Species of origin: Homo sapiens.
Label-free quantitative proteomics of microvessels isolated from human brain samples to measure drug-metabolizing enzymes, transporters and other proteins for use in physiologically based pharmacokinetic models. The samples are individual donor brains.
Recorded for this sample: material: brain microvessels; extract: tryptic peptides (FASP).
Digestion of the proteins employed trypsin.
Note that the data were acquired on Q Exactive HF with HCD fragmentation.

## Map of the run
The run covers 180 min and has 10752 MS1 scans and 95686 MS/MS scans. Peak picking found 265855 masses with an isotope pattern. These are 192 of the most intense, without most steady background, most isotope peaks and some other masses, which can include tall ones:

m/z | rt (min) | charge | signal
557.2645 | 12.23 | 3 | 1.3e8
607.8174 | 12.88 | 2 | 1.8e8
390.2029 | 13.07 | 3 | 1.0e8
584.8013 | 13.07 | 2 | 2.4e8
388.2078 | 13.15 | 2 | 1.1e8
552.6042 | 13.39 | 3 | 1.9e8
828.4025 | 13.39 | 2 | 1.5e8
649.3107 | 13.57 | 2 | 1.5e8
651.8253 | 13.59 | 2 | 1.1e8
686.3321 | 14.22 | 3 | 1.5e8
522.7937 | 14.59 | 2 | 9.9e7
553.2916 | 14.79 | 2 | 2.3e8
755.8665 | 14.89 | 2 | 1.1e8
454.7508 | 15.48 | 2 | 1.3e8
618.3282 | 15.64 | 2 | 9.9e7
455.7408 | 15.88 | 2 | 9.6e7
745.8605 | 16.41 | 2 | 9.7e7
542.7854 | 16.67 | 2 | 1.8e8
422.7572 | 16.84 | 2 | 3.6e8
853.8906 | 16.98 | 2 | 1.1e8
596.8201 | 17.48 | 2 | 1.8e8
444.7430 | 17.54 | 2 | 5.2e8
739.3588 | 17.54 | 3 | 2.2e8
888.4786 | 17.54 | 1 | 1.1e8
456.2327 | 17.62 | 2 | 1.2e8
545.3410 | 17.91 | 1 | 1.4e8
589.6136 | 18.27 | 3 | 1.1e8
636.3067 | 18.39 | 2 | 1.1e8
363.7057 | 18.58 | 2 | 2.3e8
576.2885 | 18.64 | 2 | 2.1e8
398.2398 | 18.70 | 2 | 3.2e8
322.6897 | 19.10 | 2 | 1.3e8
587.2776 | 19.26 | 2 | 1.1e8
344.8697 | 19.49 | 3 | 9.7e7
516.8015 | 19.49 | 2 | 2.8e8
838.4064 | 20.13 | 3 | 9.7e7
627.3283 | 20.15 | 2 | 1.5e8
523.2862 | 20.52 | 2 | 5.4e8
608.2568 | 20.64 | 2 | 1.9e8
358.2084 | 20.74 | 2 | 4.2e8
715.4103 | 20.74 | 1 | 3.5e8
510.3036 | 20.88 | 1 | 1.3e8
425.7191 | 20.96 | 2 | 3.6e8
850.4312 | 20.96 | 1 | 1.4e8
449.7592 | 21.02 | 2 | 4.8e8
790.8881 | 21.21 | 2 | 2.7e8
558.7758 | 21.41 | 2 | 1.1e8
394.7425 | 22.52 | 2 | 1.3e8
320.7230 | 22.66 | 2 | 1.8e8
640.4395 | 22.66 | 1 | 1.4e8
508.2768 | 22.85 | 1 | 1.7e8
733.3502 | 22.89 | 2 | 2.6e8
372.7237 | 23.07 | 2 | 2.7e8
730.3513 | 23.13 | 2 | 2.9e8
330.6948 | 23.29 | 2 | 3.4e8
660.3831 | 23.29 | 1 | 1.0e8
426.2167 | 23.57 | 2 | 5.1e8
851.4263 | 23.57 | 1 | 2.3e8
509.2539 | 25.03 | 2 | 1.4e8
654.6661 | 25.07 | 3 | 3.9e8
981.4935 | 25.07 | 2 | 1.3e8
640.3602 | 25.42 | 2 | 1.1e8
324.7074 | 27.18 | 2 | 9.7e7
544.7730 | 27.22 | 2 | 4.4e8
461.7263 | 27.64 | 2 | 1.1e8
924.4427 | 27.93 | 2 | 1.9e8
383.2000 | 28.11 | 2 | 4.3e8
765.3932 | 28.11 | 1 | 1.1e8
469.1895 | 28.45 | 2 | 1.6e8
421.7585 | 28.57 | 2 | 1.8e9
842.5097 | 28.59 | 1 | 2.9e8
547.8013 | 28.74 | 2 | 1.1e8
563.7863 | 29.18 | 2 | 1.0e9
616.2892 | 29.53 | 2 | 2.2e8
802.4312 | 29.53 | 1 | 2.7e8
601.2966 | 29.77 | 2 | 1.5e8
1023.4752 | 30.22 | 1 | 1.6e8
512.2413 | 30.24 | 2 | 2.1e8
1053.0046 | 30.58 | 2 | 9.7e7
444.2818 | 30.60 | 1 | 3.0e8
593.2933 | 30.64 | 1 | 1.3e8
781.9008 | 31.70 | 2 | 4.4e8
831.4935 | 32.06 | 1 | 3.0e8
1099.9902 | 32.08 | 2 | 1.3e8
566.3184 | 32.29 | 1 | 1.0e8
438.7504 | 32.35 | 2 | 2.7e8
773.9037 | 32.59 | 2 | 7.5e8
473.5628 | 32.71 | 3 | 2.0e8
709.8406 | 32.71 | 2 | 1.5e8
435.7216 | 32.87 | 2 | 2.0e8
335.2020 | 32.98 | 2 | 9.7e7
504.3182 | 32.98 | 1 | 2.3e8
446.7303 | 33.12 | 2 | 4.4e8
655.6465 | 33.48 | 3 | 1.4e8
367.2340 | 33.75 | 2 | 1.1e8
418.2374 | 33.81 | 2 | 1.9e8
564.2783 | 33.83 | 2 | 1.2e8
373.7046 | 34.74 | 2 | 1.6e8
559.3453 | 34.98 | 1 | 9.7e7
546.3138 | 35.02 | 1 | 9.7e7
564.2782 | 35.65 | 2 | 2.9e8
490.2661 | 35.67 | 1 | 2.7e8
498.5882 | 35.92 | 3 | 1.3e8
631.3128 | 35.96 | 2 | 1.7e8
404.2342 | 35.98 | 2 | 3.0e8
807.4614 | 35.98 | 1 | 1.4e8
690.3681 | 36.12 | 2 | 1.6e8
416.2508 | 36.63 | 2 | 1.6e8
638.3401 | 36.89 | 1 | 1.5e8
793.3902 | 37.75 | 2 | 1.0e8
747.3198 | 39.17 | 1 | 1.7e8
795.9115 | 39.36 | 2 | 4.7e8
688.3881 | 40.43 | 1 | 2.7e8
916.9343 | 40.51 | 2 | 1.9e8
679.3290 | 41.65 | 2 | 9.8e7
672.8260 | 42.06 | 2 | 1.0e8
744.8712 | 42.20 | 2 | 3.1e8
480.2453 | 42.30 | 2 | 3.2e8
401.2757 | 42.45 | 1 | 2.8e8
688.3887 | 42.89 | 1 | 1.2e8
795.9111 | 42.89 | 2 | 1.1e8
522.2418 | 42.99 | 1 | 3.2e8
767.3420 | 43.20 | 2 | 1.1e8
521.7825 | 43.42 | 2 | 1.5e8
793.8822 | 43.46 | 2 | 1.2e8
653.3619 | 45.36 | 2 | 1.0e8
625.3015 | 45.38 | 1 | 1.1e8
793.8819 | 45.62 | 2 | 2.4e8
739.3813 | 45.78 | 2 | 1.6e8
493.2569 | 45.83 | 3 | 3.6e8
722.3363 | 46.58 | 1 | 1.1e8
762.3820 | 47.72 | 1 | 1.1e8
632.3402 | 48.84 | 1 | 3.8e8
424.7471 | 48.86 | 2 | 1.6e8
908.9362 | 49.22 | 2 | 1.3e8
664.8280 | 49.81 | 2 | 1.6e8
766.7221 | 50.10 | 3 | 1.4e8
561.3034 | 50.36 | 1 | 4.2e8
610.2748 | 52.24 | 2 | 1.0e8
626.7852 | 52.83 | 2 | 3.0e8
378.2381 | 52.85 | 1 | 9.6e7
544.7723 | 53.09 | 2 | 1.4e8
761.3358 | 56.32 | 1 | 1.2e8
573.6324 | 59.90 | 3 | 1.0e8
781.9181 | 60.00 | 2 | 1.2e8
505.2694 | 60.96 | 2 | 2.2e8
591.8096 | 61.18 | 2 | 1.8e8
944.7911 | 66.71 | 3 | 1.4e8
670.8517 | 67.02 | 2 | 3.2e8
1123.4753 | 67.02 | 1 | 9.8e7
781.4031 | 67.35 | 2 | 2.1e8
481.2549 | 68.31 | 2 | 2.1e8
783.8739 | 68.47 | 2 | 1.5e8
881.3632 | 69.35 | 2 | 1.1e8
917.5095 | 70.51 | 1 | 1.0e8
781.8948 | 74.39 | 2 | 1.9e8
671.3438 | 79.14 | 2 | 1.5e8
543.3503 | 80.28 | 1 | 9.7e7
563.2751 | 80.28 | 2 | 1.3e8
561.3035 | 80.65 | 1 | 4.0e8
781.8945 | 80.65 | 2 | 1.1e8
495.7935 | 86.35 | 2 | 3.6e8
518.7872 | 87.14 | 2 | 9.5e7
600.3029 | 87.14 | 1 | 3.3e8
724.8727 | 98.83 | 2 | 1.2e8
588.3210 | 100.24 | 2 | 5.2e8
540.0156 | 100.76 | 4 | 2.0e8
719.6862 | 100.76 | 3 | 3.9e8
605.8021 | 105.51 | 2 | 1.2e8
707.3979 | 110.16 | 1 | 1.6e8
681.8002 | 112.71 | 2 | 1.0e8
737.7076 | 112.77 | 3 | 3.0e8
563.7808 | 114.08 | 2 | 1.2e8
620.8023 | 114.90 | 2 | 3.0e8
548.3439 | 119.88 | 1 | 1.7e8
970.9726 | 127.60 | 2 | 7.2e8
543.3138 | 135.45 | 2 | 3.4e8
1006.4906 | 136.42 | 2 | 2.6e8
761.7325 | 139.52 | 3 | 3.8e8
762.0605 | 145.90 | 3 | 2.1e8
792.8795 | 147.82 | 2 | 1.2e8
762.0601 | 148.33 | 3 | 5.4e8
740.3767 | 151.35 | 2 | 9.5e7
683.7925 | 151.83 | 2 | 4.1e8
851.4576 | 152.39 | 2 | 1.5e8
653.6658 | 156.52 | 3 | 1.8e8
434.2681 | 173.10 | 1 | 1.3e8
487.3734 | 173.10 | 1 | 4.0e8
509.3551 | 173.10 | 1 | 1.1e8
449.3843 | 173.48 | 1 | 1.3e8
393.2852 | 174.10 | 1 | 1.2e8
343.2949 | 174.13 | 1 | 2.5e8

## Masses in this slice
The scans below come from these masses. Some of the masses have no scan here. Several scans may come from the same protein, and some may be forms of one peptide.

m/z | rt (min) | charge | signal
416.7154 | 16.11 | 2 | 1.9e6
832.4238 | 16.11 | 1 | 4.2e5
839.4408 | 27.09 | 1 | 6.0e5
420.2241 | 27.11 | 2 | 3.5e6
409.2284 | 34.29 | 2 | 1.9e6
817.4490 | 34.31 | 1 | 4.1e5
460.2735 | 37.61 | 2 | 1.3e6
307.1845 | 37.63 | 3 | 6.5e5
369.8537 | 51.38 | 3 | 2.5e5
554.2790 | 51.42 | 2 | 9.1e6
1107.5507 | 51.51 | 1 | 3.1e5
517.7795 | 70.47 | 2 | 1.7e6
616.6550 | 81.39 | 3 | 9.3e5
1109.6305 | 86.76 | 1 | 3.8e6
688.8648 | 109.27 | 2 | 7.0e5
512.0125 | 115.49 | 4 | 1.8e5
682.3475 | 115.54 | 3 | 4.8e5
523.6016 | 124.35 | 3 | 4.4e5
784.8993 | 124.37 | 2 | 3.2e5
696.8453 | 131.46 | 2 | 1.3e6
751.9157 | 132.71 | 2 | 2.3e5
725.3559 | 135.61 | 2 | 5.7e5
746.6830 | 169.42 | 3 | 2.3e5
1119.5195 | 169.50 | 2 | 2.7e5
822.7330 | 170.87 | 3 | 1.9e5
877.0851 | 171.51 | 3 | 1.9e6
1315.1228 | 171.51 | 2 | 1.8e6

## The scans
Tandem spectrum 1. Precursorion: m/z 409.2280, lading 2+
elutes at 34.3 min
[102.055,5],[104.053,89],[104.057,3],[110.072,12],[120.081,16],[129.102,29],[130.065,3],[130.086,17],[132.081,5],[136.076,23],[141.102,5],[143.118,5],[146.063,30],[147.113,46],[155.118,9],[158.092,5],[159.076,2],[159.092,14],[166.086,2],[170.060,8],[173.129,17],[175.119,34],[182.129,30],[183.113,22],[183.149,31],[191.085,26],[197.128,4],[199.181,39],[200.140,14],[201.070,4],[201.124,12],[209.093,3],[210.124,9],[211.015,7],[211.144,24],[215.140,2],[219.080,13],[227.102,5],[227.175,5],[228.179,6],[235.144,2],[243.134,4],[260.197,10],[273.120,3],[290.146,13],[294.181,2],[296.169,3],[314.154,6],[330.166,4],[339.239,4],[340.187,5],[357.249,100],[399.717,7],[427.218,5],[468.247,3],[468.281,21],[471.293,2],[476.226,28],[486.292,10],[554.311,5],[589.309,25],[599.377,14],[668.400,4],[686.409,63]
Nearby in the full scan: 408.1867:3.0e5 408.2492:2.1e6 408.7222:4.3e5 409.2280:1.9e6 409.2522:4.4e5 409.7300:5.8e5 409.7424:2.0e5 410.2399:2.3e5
Top hit: MSLEPIK (0.99)
Protein: Integrin alpha-1 (ITGA1, P56199)
Annotation:
y3 357.249
immonium M 104.053
y6 686.409
y1 147.113
internal PI-28 183.149
y1-18 129.102
a2 191.085
internal PI 211.144
internal SL-18 183.113
y4-18 468.281
y1-17 130.086
internal SL-28 173.129
y5 599.377
b2 219.080
internal SL 201.124
y2 260.197
y4 486.292
b3-18 314.154
internal LEP 340.187
immonium E 102.055
internal SLEP 427.218
internal EP 227.102
internal SLE 330.166
y3-18 339.239
internal LE 243.134
b2-18 201.070
y6-18 668.400
internal EP-18 209.093
internal LE-28 215.140

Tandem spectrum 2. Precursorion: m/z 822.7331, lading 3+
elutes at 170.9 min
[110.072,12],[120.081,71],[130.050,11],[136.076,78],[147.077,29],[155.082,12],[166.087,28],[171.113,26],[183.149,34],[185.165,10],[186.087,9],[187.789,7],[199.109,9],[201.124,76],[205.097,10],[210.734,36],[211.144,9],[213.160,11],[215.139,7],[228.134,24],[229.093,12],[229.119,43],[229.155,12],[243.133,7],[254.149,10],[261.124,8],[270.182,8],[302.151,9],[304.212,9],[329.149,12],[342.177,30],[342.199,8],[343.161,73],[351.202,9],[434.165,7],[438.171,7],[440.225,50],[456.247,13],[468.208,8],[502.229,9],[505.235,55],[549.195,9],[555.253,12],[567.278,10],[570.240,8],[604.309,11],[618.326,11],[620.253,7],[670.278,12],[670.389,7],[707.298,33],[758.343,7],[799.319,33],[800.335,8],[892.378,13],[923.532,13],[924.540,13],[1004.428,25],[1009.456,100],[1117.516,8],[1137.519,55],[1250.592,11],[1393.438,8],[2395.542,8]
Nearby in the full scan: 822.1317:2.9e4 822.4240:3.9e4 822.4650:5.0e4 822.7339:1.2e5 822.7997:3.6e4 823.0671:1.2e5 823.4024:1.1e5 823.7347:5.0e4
Top hit: DLNLDGFNDIVIGAPLEDDHGGAV (0.99)
Protein: Integrin alpha-1 (ITGA1, P56199)
Annotation:
y10 1009.456
a2 201.124
b3 343.161
immonium F 120.081
y12 1137.519
y10^2+ 505.235
y5 440.225
b2 229.119
internal PL-28 183.149
y8 799.319
internal PLEDDH 707.298
y2-18 171.113
b9 1004.428
y3-18 228.134
b4 456.247
y6 555.253
y7 670.278
immonium H 110.072
internal IV 213.160
y13 1250.592
internal IV-28 185.165
internal GF 205.097
internal GGA 186.087
internal PL 211.144
internal VIG 270.182
internal PLEDD 570.240
b10 1117.516
b7-17 758.343
internal DGFN 434.165
internal LE-28 215.139
internal LE 243.133

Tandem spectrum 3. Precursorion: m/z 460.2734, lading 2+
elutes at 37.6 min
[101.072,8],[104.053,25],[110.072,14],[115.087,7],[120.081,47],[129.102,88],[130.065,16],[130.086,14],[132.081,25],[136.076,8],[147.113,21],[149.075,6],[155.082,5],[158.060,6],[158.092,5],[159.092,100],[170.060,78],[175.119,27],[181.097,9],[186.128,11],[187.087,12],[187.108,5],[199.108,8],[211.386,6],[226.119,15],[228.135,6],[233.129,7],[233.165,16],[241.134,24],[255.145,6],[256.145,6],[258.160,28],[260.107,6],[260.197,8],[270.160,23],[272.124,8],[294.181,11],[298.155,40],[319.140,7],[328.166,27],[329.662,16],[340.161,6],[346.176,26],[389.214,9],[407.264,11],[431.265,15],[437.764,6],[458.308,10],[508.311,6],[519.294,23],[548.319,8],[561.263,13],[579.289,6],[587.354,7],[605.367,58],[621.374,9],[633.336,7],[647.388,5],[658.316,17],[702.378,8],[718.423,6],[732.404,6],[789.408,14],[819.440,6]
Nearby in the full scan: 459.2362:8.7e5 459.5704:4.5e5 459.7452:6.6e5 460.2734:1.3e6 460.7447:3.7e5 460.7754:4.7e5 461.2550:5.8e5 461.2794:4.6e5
Top hit: WKPTFIK (0.99)
Protein: Integrin alpha-1 (ITGA1, P56199)
Annotation:
immonium W 159.092
y1-18 129.102
y5 605.367
immonium F 120.081
b2-17 298.155
internal PTF-18 328.166
internal PTF 346.176
y1 147.113
y1-17 130.086
y5-18^2+ 294.181
y3 407.264
y2 260.197
y5-18 587.354
y4 508.311

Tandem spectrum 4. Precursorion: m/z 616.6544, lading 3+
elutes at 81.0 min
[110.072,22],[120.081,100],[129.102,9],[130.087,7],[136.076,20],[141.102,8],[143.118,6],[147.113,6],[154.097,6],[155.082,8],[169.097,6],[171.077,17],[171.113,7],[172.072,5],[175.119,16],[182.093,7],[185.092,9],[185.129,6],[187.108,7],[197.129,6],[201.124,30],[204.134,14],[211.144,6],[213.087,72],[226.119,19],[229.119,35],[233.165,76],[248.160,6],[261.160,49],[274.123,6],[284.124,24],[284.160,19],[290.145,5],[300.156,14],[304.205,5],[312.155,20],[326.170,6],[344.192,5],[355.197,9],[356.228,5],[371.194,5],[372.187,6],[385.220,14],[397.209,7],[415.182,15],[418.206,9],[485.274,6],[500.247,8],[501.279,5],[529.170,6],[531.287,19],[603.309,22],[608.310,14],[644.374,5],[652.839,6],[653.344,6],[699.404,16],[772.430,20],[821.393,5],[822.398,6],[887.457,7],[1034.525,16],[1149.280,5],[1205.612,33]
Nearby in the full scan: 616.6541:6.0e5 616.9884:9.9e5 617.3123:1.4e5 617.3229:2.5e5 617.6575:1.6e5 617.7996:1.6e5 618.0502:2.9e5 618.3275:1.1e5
Top hit: IFAPDVPQMHVIDHTK (0.90)
Protein: Glutamine amidotransferase-like class 1 domain-containing protein 3, mitochondrial (GATD3, P0DPI2)
Annotation:
immonium F 120.081
a2 233.165
b2 261.160
y10 1205.612
internal APD 284.124
y10^2+ 603.309
immonium H 110.072
internal PDV 312.155
y3 385.220
y1-18 129.102
y4 500.247
y1-17 130.087
y11^2+ 13C 653.344
y2 248.160
y11^2+ 652.839
y1 147.113
a3 304.205

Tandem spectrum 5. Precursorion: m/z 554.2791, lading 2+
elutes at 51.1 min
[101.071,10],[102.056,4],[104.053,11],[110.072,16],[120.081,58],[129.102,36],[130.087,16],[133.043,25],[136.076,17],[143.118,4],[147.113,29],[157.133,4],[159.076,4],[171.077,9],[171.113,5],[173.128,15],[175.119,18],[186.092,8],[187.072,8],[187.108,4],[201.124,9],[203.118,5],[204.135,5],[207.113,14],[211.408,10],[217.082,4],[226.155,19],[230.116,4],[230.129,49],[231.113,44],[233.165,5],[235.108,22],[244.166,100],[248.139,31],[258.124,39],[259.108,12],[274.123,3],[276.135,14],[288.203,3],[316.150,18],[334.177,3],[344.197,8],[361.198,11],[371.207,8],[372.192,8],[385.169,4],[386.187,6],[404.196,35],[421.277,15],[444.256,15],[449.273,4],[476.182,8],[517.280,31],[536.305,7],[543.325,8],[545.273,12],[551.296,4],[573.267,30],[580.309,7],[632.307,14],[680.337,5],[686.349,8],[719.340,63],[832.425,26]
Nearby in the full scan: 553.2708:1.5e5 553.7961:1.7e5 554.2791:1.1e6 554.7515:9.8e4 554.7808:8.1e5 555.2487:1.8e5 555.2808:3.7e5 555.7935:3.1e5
Top hit: QFISDIC[Carbamidomethyl]PK (0.99)
Protein: CD9 antigen (CD9, P21926)
Annotation:
y2 244.166
y6 719.340
immonium F 120.081
b2-18 258.124
y1-18 129.102
y3 404.196
y4 517.280
a2 248.139
b5-18 573.267
y1 147.113
y7 832.425
immonium C(cam) 133.043
y2-18 226.155
internal ISD 316.150
y1-17 130.087
internal IS-28 173.128
b2 276.135
y5 632.307
b2-17 259.108
precursor-18^2+ 545.273
a1 101.071
internal IS 201.124
internal SDIC[Carbamidomethyl] 476.182
b6-18 686.349
b3-18 371.207
b3-17 372.192
y3-18 386.187
internal IC[Carbamidomethyl] 274.123

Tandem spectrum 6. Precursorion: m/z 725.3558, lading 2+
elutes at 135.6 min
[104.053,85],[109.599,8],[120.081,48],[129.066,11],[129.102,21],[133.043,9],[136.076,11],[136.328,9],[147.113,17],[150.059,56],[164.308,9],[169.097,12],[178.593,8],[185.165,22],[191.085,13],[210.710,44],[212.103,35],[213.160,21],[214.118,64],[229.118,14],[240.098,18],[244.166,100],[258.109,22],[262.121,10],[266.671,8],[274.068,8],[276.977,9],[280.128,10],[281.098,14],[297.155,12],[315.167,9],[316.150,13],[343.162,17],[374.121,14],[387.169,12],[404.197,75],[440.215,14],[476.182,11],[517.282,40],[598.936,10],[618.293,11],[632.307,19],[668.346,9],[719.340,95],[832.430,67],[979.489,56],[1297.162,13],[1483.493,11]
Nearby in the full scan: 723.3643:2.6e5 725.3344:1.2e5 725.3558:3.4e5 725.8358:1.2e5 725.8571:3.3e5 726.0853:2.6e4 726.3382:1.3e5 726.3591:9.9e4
Against scan 5, the neutral mass is about 342.15 Da heavier. The peaks in common include scan 5's y1, y2, y3, y4, y5, y6 and y7. Moved by the same mass: that scan's b2 to 618.293 (b6 here).
Top hit: GGVEQFISDIC[Carbamidomethyl]PK (0.99)
Protein: CD9 antigen (CD9, P21926)
Annotation:
y2 244.166
y6 719.340
y3 404.197
y7 832.430
b3 214.118
y8 979.489
immonium F 120.081
y4 517.282
internal EQ 258.109
y1-18 129.102
y5 632.307
internal EQ-18 240.098
y1 147.113
b4 343.162
internal VE 229.118
internal ISD 316.150
y3-17 387.169
b6 618.293
internal SDIC[Carbamidomethyl] 476.182
a4 315.167
immonium C(cam) 133.043

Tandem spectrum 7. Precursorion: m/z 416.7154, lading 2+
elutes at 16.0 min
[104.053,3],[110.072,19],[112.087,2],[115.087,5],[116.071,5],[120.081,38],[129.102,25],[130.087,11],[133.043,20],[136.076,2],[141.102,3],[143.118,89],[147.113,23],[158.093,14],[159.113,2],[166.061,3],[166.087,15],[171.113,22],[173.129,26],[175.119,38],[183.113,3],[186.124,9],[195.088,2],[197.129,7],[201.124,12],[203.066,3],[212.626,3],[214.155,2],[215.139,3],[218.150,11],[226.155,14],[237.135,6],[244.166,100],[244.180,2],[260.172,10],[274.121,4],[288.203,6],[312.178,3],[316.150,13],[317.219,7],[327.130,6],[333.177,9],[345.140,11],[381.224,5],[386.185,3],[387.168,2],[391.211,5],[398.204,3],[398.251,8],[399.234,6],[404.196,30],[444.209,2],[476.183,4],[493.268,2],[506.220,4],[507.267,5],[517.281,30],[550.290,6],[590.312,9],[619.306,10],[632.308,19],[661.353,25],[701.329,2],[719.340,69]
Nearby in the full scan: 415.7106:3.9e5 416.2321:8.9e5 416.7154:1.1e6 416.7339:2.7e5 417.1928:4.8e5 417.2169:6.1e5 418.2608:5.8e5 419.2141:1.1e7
Compared with scan 5, this peptide measures about 275.13 Da lighter. The peaks in common include that scan's y1, y2, y3, y4, y5 and y6.
Top hit: ISDIC[Carbamidomethyl]PK (0.99)
Protein: CD9 antigen (CD9, P21926)
Annotation:
y2 244.166
y6 719.340
y3 404.196
y4 517.281
a2 173.129
y1-18 129.102
y1 147.113
immonium C(cam) 133.043
y5 632.308
y2-18 226.155
b3 316.150
b2 201.124
y1-17 130.087
internal SDIC[Carbamidomethyl] 476.183
b2-18 183.113
y3-18 386.185
y3-17 387.168
y6-18 701.329

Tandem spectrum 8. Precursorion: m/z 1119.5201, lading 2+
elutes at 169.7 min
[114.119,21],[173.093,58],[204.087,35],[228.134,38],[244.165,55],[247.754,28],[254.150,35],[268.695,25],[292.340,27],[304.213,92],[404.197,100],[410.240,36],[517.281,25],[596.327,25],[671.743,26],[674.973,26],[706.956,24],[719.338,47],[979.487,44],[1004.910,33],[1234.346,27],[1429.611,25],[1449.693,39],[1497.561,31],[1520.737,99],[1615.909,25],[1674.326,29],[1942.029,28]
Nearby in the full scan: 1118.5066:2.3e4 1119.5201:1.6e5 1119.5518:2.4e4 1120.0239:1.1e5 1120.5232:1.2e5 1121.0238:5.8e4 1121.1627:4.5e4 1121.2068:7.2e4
Against scan 6, the neutral mass is about 788.33 Da heavier. Recurring here: scan 6's y2, y3, y4, y6 and y8.
Top hit: LNC[Carbamidomethyl]C[Carbamidomethyl]GLAGGVEQFISDIC[Carbamidomethyl]PK (0.90)
Protein: CD9 antigen (CD9, P21926)
Annotation:
y3 404.197
y14 1520.737
y2 244.165
y6 719.338
y8 979.487
y13 1449.693
b2 228.134
y4 517.281

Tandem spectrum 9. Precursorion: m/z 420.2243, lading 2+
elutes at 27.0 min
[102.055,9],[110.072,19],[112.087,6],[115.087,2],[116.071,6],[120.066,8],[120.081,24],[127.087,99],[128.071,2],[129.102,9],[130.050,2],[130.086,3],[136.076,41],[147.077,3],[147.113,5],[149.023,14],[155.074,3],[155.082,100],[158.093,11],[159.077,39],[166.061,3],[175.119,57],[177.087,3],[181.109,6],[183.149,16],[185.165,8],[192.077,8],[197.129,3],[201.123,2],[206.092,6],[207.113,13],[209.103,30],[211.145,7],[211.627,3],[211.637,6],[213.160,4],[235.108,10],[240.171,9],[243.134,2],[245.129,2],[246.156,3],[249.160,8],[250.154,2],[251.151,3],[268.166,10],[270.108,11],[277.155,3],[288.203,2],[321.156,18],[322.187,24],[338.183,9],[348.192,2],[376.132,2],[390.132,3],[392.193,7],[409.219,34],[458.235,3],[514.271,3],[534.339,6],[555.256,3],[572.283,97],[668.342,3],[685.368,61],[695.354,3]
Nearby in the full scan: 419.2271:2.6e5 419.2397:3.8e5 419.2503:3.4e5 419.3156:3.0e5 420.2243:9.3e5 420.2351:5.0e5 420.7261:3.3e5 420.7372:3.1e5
Top hit: GPLYAYR (0.98)
Protein: Integrin alpha-1 (ITGA1, P56199)
Annotation:
b2 155.082
a2 127.087
y4 572.283
y5 685.368
y1 175.119
immonium Y 136.076
y3 409.219
y2-17 321.156
internal PL-28 183.149
internal YA-28 207.113
y1-17 158.093
b3 268.166
internal YA 235.108
y2 338.183
a3 240.171
internal LY-28 249.160
internal PL 211.145
y3-17 392.193
immonium R-17 112.087
y4-17 555.256
internal LY 277.155
y5-17 668.342
b3-18 250.154
internal LYA 348.192

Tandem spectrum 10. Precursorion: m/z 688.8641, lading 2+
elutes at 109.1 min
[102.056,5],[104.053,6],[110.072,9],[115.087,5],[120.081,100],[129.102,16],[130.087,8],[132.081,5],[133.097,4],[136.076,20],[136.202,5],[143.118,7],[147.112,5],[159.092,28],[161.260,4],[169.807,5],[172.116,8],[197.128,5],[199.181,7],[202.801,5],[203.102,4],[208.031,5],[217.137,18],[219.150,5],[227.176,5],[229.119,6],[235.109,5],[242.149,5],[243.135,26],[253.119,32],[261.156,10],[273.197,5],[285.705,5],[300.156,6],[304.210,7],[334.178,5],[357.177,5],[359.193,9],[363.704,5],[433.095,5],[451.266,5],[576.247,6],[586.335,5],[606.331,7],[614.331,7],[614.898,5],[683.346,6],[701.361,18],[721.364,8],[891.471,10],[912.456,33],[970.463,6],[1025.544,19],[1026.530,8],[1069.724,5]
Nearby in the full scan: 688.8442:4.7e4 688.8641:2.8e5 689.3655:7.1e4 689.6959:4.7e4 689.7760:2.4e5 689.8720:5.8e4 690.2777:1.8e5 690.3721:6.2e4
Top hit: TIVHYSPNLVFS (0.99)
Protein: Integrin alpha-1 (ITGA1, P56199)
Annotation:
immonium F 120.081
b8 912.456
y2 253.119
immonium Y 136.076
b9 1025.544
b6 701.361
immonium H 110.072
b5 614.331
b6-18 683.346
b2-18 197.128
b4 451.266
a5 586.335
y3-18 334.178
y2-18 235.109

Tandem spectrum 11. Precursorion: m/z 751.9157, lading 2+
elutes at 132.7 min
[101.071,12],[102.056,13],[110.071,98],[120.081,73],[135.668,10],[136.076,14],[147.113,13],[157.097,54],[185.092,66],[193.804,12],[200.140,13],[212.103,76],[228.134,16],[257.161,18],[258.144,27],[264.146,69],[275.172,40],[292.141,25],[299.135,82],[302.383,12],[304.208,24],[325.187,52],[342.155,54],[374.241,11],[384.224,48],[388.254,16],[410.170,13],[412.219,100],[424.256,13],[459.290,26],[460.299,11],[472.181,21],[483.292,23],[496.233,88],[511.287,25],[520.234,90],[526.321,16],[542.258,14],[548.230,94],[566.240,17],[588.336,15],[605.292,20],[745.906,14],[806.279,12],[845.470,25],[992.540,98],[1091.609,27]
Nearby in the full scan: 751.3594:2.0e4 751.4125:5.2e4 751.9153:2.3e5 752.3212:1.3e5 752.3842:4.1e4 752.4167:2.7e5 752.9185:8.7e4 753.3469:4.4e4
Top hit: SPNLVFSGIEAIQK (0.99)
Protein: Integrin alpha-1 (ITGA1, P56199)
Annotation:
b4 412.219
y9 992.540
b3 299.135
internal PN 212.103
immonium F 120.081
b2 185.092
a2 157.097
internal PNL 325.187
a4 384.224
y2 275.172
y10 1091.609
y2-17 258.144
y4 459.290
y8 845.470
b5 511.287
a5 483.292
y2-18 257.161
internal NL 228.134
y3 388.254
y5 588.336
y1 147.113
immonium E 102.056
internal PNLV 424.256
internal NL-28 200.140
immonium Q 101.071

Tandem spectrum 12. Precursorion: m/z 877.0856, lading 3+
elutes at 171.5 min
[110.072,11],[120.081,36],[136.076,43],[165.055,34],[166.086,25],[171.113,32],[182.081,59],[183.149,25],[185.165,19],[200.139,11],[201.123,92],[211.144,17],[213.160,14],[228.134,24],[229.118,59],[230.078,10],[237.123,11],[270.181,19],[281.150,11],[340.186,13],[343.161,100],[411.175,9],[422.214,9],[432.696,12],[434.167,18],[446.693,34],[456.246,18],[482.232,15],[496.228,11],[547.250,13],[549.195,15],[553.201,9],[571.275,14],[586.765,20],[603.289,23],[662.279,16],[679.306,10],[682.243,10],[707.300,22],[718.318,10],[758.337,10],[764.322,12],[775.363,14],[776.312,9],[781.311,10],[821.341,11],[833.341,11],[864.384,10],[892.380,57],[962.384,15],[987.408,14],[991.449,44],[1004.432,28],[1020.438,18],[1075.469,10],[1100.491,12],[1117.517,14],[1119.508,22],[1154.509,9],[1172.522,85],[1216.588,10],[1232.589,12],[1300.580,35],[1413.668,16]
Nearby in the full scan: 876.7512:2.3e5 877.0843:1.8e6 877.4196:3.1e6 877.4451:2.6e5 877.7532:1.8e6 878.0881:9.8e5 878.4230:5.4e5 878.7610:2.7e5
Compared with scan 2, the neutral mass is about 163.06 Da heavier. Shared peaks include that scan's b2, b3, b4, b9 and b10. Moved by the same mass: scan 2's y5 to 603.289 (y6 here), y6 to 718.318 (y7 here), y7 to 833.341 (y8 here), y8 to 962.384 (y9 here), y10 to 1172.522 (y11 here).
Top hit: DLNLDGFNDIVIGAPLEDDHGGAVY (0.99)
Protein: Integrin alpha-1 (ITGA1, P56199)
Annotation:
b3 343.161
a2 201.123
y11 1172.522
y1 182.081
b2 229.118
immonium Y 136.076
immonium F 120.081
y13 1300.580
internal IG 171.113
b9 1004.432
internal PL-28 183.149
internal LN 228.134
y6 603.289
internal PLEDDH 707.300
y11^2+ 586.765
internal IV-28 185.165
internal VIG 270.181
b4 456.246
internal DGFN 434.167
internal PL 211.144
y14 1413.668
y9 962.384
internal IV 213.160
b10 1117.517
b5 571.275
b7 775.363
b9-17 987.408
internal PLE 340.186
b10-17 1100.491
internal LN-28 200.139
y2 281.150
y8 833.341
immonium H 110.072
y7 718.318
y10 1075.469
b7-17 758.337
b11 1216.588
internal ND 230.078
y11-18 1154.509

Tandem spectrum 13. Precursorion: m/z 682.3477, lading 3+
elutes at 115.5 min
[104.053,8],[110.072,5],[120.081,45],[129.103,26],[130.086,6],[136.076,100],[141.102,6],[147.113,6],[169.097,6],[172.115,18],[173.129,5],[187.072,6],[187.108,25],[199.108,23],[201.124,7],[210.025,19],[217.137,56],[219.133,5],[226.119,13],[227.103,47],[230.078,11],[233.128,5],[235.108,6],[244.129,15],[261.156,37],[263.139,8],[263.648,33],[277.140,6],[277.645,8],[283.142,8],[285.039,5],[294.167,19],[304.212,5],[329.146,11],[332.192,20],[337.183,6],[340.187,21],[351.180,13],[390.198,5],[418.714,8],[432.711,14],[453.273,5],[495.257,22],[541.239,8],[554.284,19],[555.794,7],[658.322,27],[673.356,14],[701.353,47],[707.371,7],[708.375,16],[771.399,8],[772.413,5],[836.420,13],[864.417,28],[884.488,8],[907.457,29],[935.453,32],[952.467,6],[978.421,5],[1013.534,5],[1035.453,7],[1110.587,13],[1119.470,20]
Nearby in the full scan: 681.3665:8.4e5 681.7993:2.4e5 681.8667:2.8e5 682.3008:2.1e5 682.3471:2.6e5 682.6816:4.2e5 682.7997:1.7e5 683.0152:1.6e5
Top hit: RHPYFYAPELLYYANK (0.99)
Protein: Albumin (ALB, P02769, Bos taurus), a common contaminant
Annotation:
immonium Y 136.076
internal PE 227.103
b5 701.353
immonium F 120.081
y2 261.156
b7 935.453
a7 907.457
b6 864.417
y5 658.322
y1-18 129.103
b3-18^2+ 187.108
internal PE-28 199.108
y4 495.257
internal PEL 340.187
y3 332.192
b4 554.284
b2 294.167
y2-17 244.129
b6^2+ 432.711
a5 673.356
y9 1110.587
a6 836.420
b5^2+ 351.180
b4^2+ 277.645
y6 771.399
y7 884.488
y9^2+ 555.794
y1 147.113
internal AP 169.097
internal YA 235.108
y1-17 130.086
b2-17 277.140
internal AP-28 141.102
internal PELL 453.273
immonium H 110.072
y8 1013.534

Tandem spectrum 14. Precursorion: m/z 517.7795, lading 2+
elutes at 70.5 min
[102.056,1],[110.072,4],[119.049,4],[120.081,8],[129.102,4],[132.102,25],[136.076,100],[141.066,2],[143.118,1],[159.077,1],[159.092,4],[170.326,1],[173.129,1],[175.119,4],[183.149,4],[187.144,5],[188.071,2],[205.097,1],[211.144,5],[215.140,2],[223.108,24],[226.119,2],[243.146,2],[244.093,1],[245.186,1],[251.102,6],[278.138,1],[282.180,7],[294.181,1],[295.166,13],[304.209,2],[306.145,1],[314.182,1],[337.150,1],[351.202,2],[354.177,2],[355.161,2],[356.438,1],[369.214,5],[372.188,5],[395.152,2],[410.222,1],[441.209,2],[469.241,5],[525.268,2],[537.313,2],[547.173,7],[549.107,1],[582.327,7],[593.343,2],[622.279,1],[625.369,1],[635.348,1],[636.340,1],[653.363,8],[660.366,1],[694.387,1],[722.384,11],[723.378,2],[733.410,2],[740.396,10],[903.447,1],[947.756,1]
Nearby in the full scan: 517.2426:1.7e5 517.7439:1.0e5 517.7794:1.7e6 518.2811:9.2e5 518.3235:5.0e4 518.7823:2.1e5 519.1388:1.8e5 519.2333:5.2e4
Top hit: KNEPLASYL (0.99)
Protein: Integrin alpha-1 (ITGA1, P56199)
Annotation:
immonium Y 136.076
y1 132.102
internal SY-28 223.108
y2 295.166
b7-18 722.384
b7 740.396
b6 653.363
internal PLA 282.180
b5 582.327
internal SY 251.102
b3 372.188
internal PLAS 369.214
b4 469.241
internal PL 211.144
internal PL-28 183.149
b2 243.146
b3-18 354.177
b3-17 355.161
internal AS-18 141.066
b2-17 226.119
b6-17 636.340
internal NE 244.093
b6-18 635.348
internal AS 159.077
immonium E 102.056
a6 625.369

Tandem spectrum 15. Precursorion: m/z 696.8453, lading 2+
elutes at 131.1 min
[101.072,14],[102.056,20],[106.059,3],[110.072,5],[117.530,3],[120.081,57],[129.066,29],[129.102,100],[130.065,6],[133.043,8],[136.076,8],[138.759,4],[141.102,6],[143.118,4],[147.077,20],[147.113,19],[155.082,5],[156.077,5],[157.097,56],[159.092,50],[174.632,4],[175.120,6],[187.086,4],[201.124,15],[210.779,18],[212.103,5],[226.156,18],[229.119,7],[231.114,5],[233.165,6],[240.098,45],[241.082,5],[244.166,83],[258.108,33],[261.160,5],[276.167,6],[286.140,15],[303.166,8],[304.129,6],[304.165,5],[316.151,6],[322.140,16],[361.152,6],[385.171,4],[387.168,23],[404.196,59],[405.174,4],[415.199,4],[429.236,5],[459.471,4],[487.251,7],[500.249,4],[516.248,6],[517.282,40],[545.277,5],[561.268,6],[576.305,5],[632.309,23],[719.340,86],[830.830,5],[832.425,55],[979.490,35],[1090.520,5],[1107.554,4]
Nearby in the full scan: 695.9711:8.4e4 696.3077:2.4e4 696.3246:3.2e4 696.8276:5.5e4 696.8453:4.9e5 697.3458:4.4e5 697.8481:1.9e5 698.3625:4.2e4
Relative to scan 6, this peptide measures about 57.02 Da lighter. The peaks in common include scan 6's y1, y2, y3, y4, y5, y6, y7 and y8. Moved by the same mass: scan 6's b3 to 157.097 (b2 here), b4 to 286.140 (b3 here), b6 to 561.268 (b5 here).
Top hit: GVEQFISDIC[Carbamidomethyl]PK (0.99)
Protein: CD9 antigen (CD9, P21926)
Annotation:
a2 129.102
y6 719.340
y2 244.166
y3 404.196
immonium F 120.081
b2 157.097
y7 832.425
internal EQ-18 240.098
y4 517.282
y8 979.490
internal EQ 258.108
y5 632.309
y3-17 387.168
immonium E 102.056
y1 147.113
y2-18 226.156
internal IS 201.124
b3 286.140
immonium Q 101.072
immonium C(cam) 133.043
internal VE 229.119
internal FI-28 233.165
internal ISD 316.151
b5 561.268
y9-18^2+ 545.277
y9-17 1090.520
internal FI 261.160
internal ISDI 429.236
y9 1107.554

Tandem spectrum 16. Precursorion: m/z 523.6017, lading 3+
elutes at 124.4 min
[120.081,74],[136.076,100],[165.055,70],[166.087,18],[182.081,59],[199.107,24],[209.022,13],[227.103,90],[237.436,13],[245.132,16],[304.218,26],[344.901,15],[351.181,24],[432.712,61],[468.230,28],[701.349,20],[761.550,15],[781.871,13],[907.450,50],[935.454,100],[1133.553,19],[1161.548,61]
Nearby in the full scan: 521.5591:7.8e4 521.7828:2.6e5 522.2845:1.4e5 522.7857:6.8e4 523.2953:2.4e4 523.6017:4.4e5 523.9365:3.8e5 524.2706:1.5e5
Compared with scan 13, the neutral mass is about 476.24 Da lighter. Shared peaks include scan 13's b5, b5^2+, b6^2+ and b7. Shifted by that mass: that scan's y5 to 182.081 (y1 here).
Top hit: RHPYFYAPELLY (0.90)
Protein: Albumin (ALB, P02769, Bos taurus), a common contaminant
Annotation:
b7 935.454
immonium Y 136.076
internal PE 227.103
immonium F 120.081
b9 1161.548
b6^2+ 432.712
y1 182.081
b7^2+ 468.230
internal PE-28 199.107
b5^2+ 351.181
b5 701.349
a9 1133.553

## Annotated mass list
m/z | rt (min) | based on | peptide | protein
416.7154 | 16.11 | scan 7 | ISDIC[Carbamidomethyl]PK | CD9
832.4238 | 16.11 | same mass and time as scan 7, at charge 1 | ISDIC[Carbamidomethyl]PK | CD9
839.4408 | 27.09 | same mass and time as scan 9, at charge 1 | GPLYAYR | ITGA1
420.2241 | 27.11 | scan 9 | GPLYAYR | ITGA1
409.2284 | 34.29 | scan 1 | MSLEPIK | ITGA1
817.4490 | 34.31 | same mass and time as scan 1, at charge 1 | MSLEPIK | ITGA1
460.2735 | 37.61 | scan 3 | WKPTFIK | ITGA1
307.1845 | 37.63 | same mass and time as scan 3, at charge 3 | WKPTFIK | ITGA1
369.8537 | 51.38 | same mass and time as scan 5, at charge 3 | QFISDIC[Carbamidomethyl]PK | CD9
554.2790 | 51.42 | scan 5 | QFISDIC[Carbamidomethyl]PK | CD9
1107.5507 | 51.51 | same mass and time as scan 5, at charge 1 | QFISDIC[Carbamidomethyl]PK | CD9
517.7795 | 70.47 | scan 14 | KNEPLASYL | ITGA1
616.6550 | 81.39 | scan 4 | IFAPDVPQMHVIDHTK | GATD3
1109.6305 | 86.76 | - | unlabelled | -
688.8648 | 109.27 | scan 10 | TIVHYSPNLVFS | ITGA1
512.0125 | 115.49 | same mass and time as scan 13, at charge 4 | RHPYFYAPELLYYANK | ALB of Bos taurus, a contaminant
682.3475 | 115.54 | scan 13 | RHPYFYAPELLYYANK | ALB of Bos taurus, a contaminant
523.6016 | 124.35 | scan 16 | RHPYFYAPELLY | ALB of Bos taurus, a contaminant
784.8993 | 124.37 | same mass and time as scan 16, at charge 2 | RHPYFYAPELLY | ALB of Bos taurus, a contaminant
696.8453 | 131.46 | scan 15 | GVEQFISDIC[Carbamidomethyl]PK | CD9
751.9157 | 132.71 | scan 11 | SPNLVFSGIEAIQK | ITGA1
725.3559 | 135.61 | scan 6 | GGVEQFISDIC[Carbamidomethyl]PK | CD9
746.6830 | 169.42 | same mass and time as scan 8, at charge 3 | LNC[Carbamidomethyl]C[Carbamidomethyl]GLAGGVEQFISDIC[Carbamidomethyl]PK | CD9
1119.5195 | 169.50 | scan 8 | LNC[Carbamidomethyl]C[Carbamidomethyl]GLAGGVEQFISDIC[Carbamidomethyl]PK | CD9
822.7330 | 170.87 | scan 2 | DLNLDGFNDIVIGAPLEDDHGGAV | ITGA1
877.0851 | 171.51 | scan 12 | DLNLDGFNDIVIGAPLEDDHGGAVY | ITGA1
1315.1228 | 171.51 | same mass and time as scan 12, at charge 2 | DLNLDGFNDIVIGAPLEDDHGGAVY | ITGA1

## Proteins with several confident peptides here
- Scans 1, 2, 3, 9, 10, 11, 12 and 14: 8 peptides of Integrin alpha-1 (ITGA1, P56199). These scans cover residues 131-137, 428-436, 540-546, 580-604, 857-875 and 1089-1095 of its 1179 residues.
- Scans 5, 6, 7, 8 and 15: 5 peptides of CD9 antigen (CD9, P21926). These scans cover residues 150-169 of its 228 residues.
- Scans 13 and 16: 2 peptides of Albumin (ALB, P02769, Bos taurus), a common contaminant. These scans cover residues 168-183 of its 607 residues.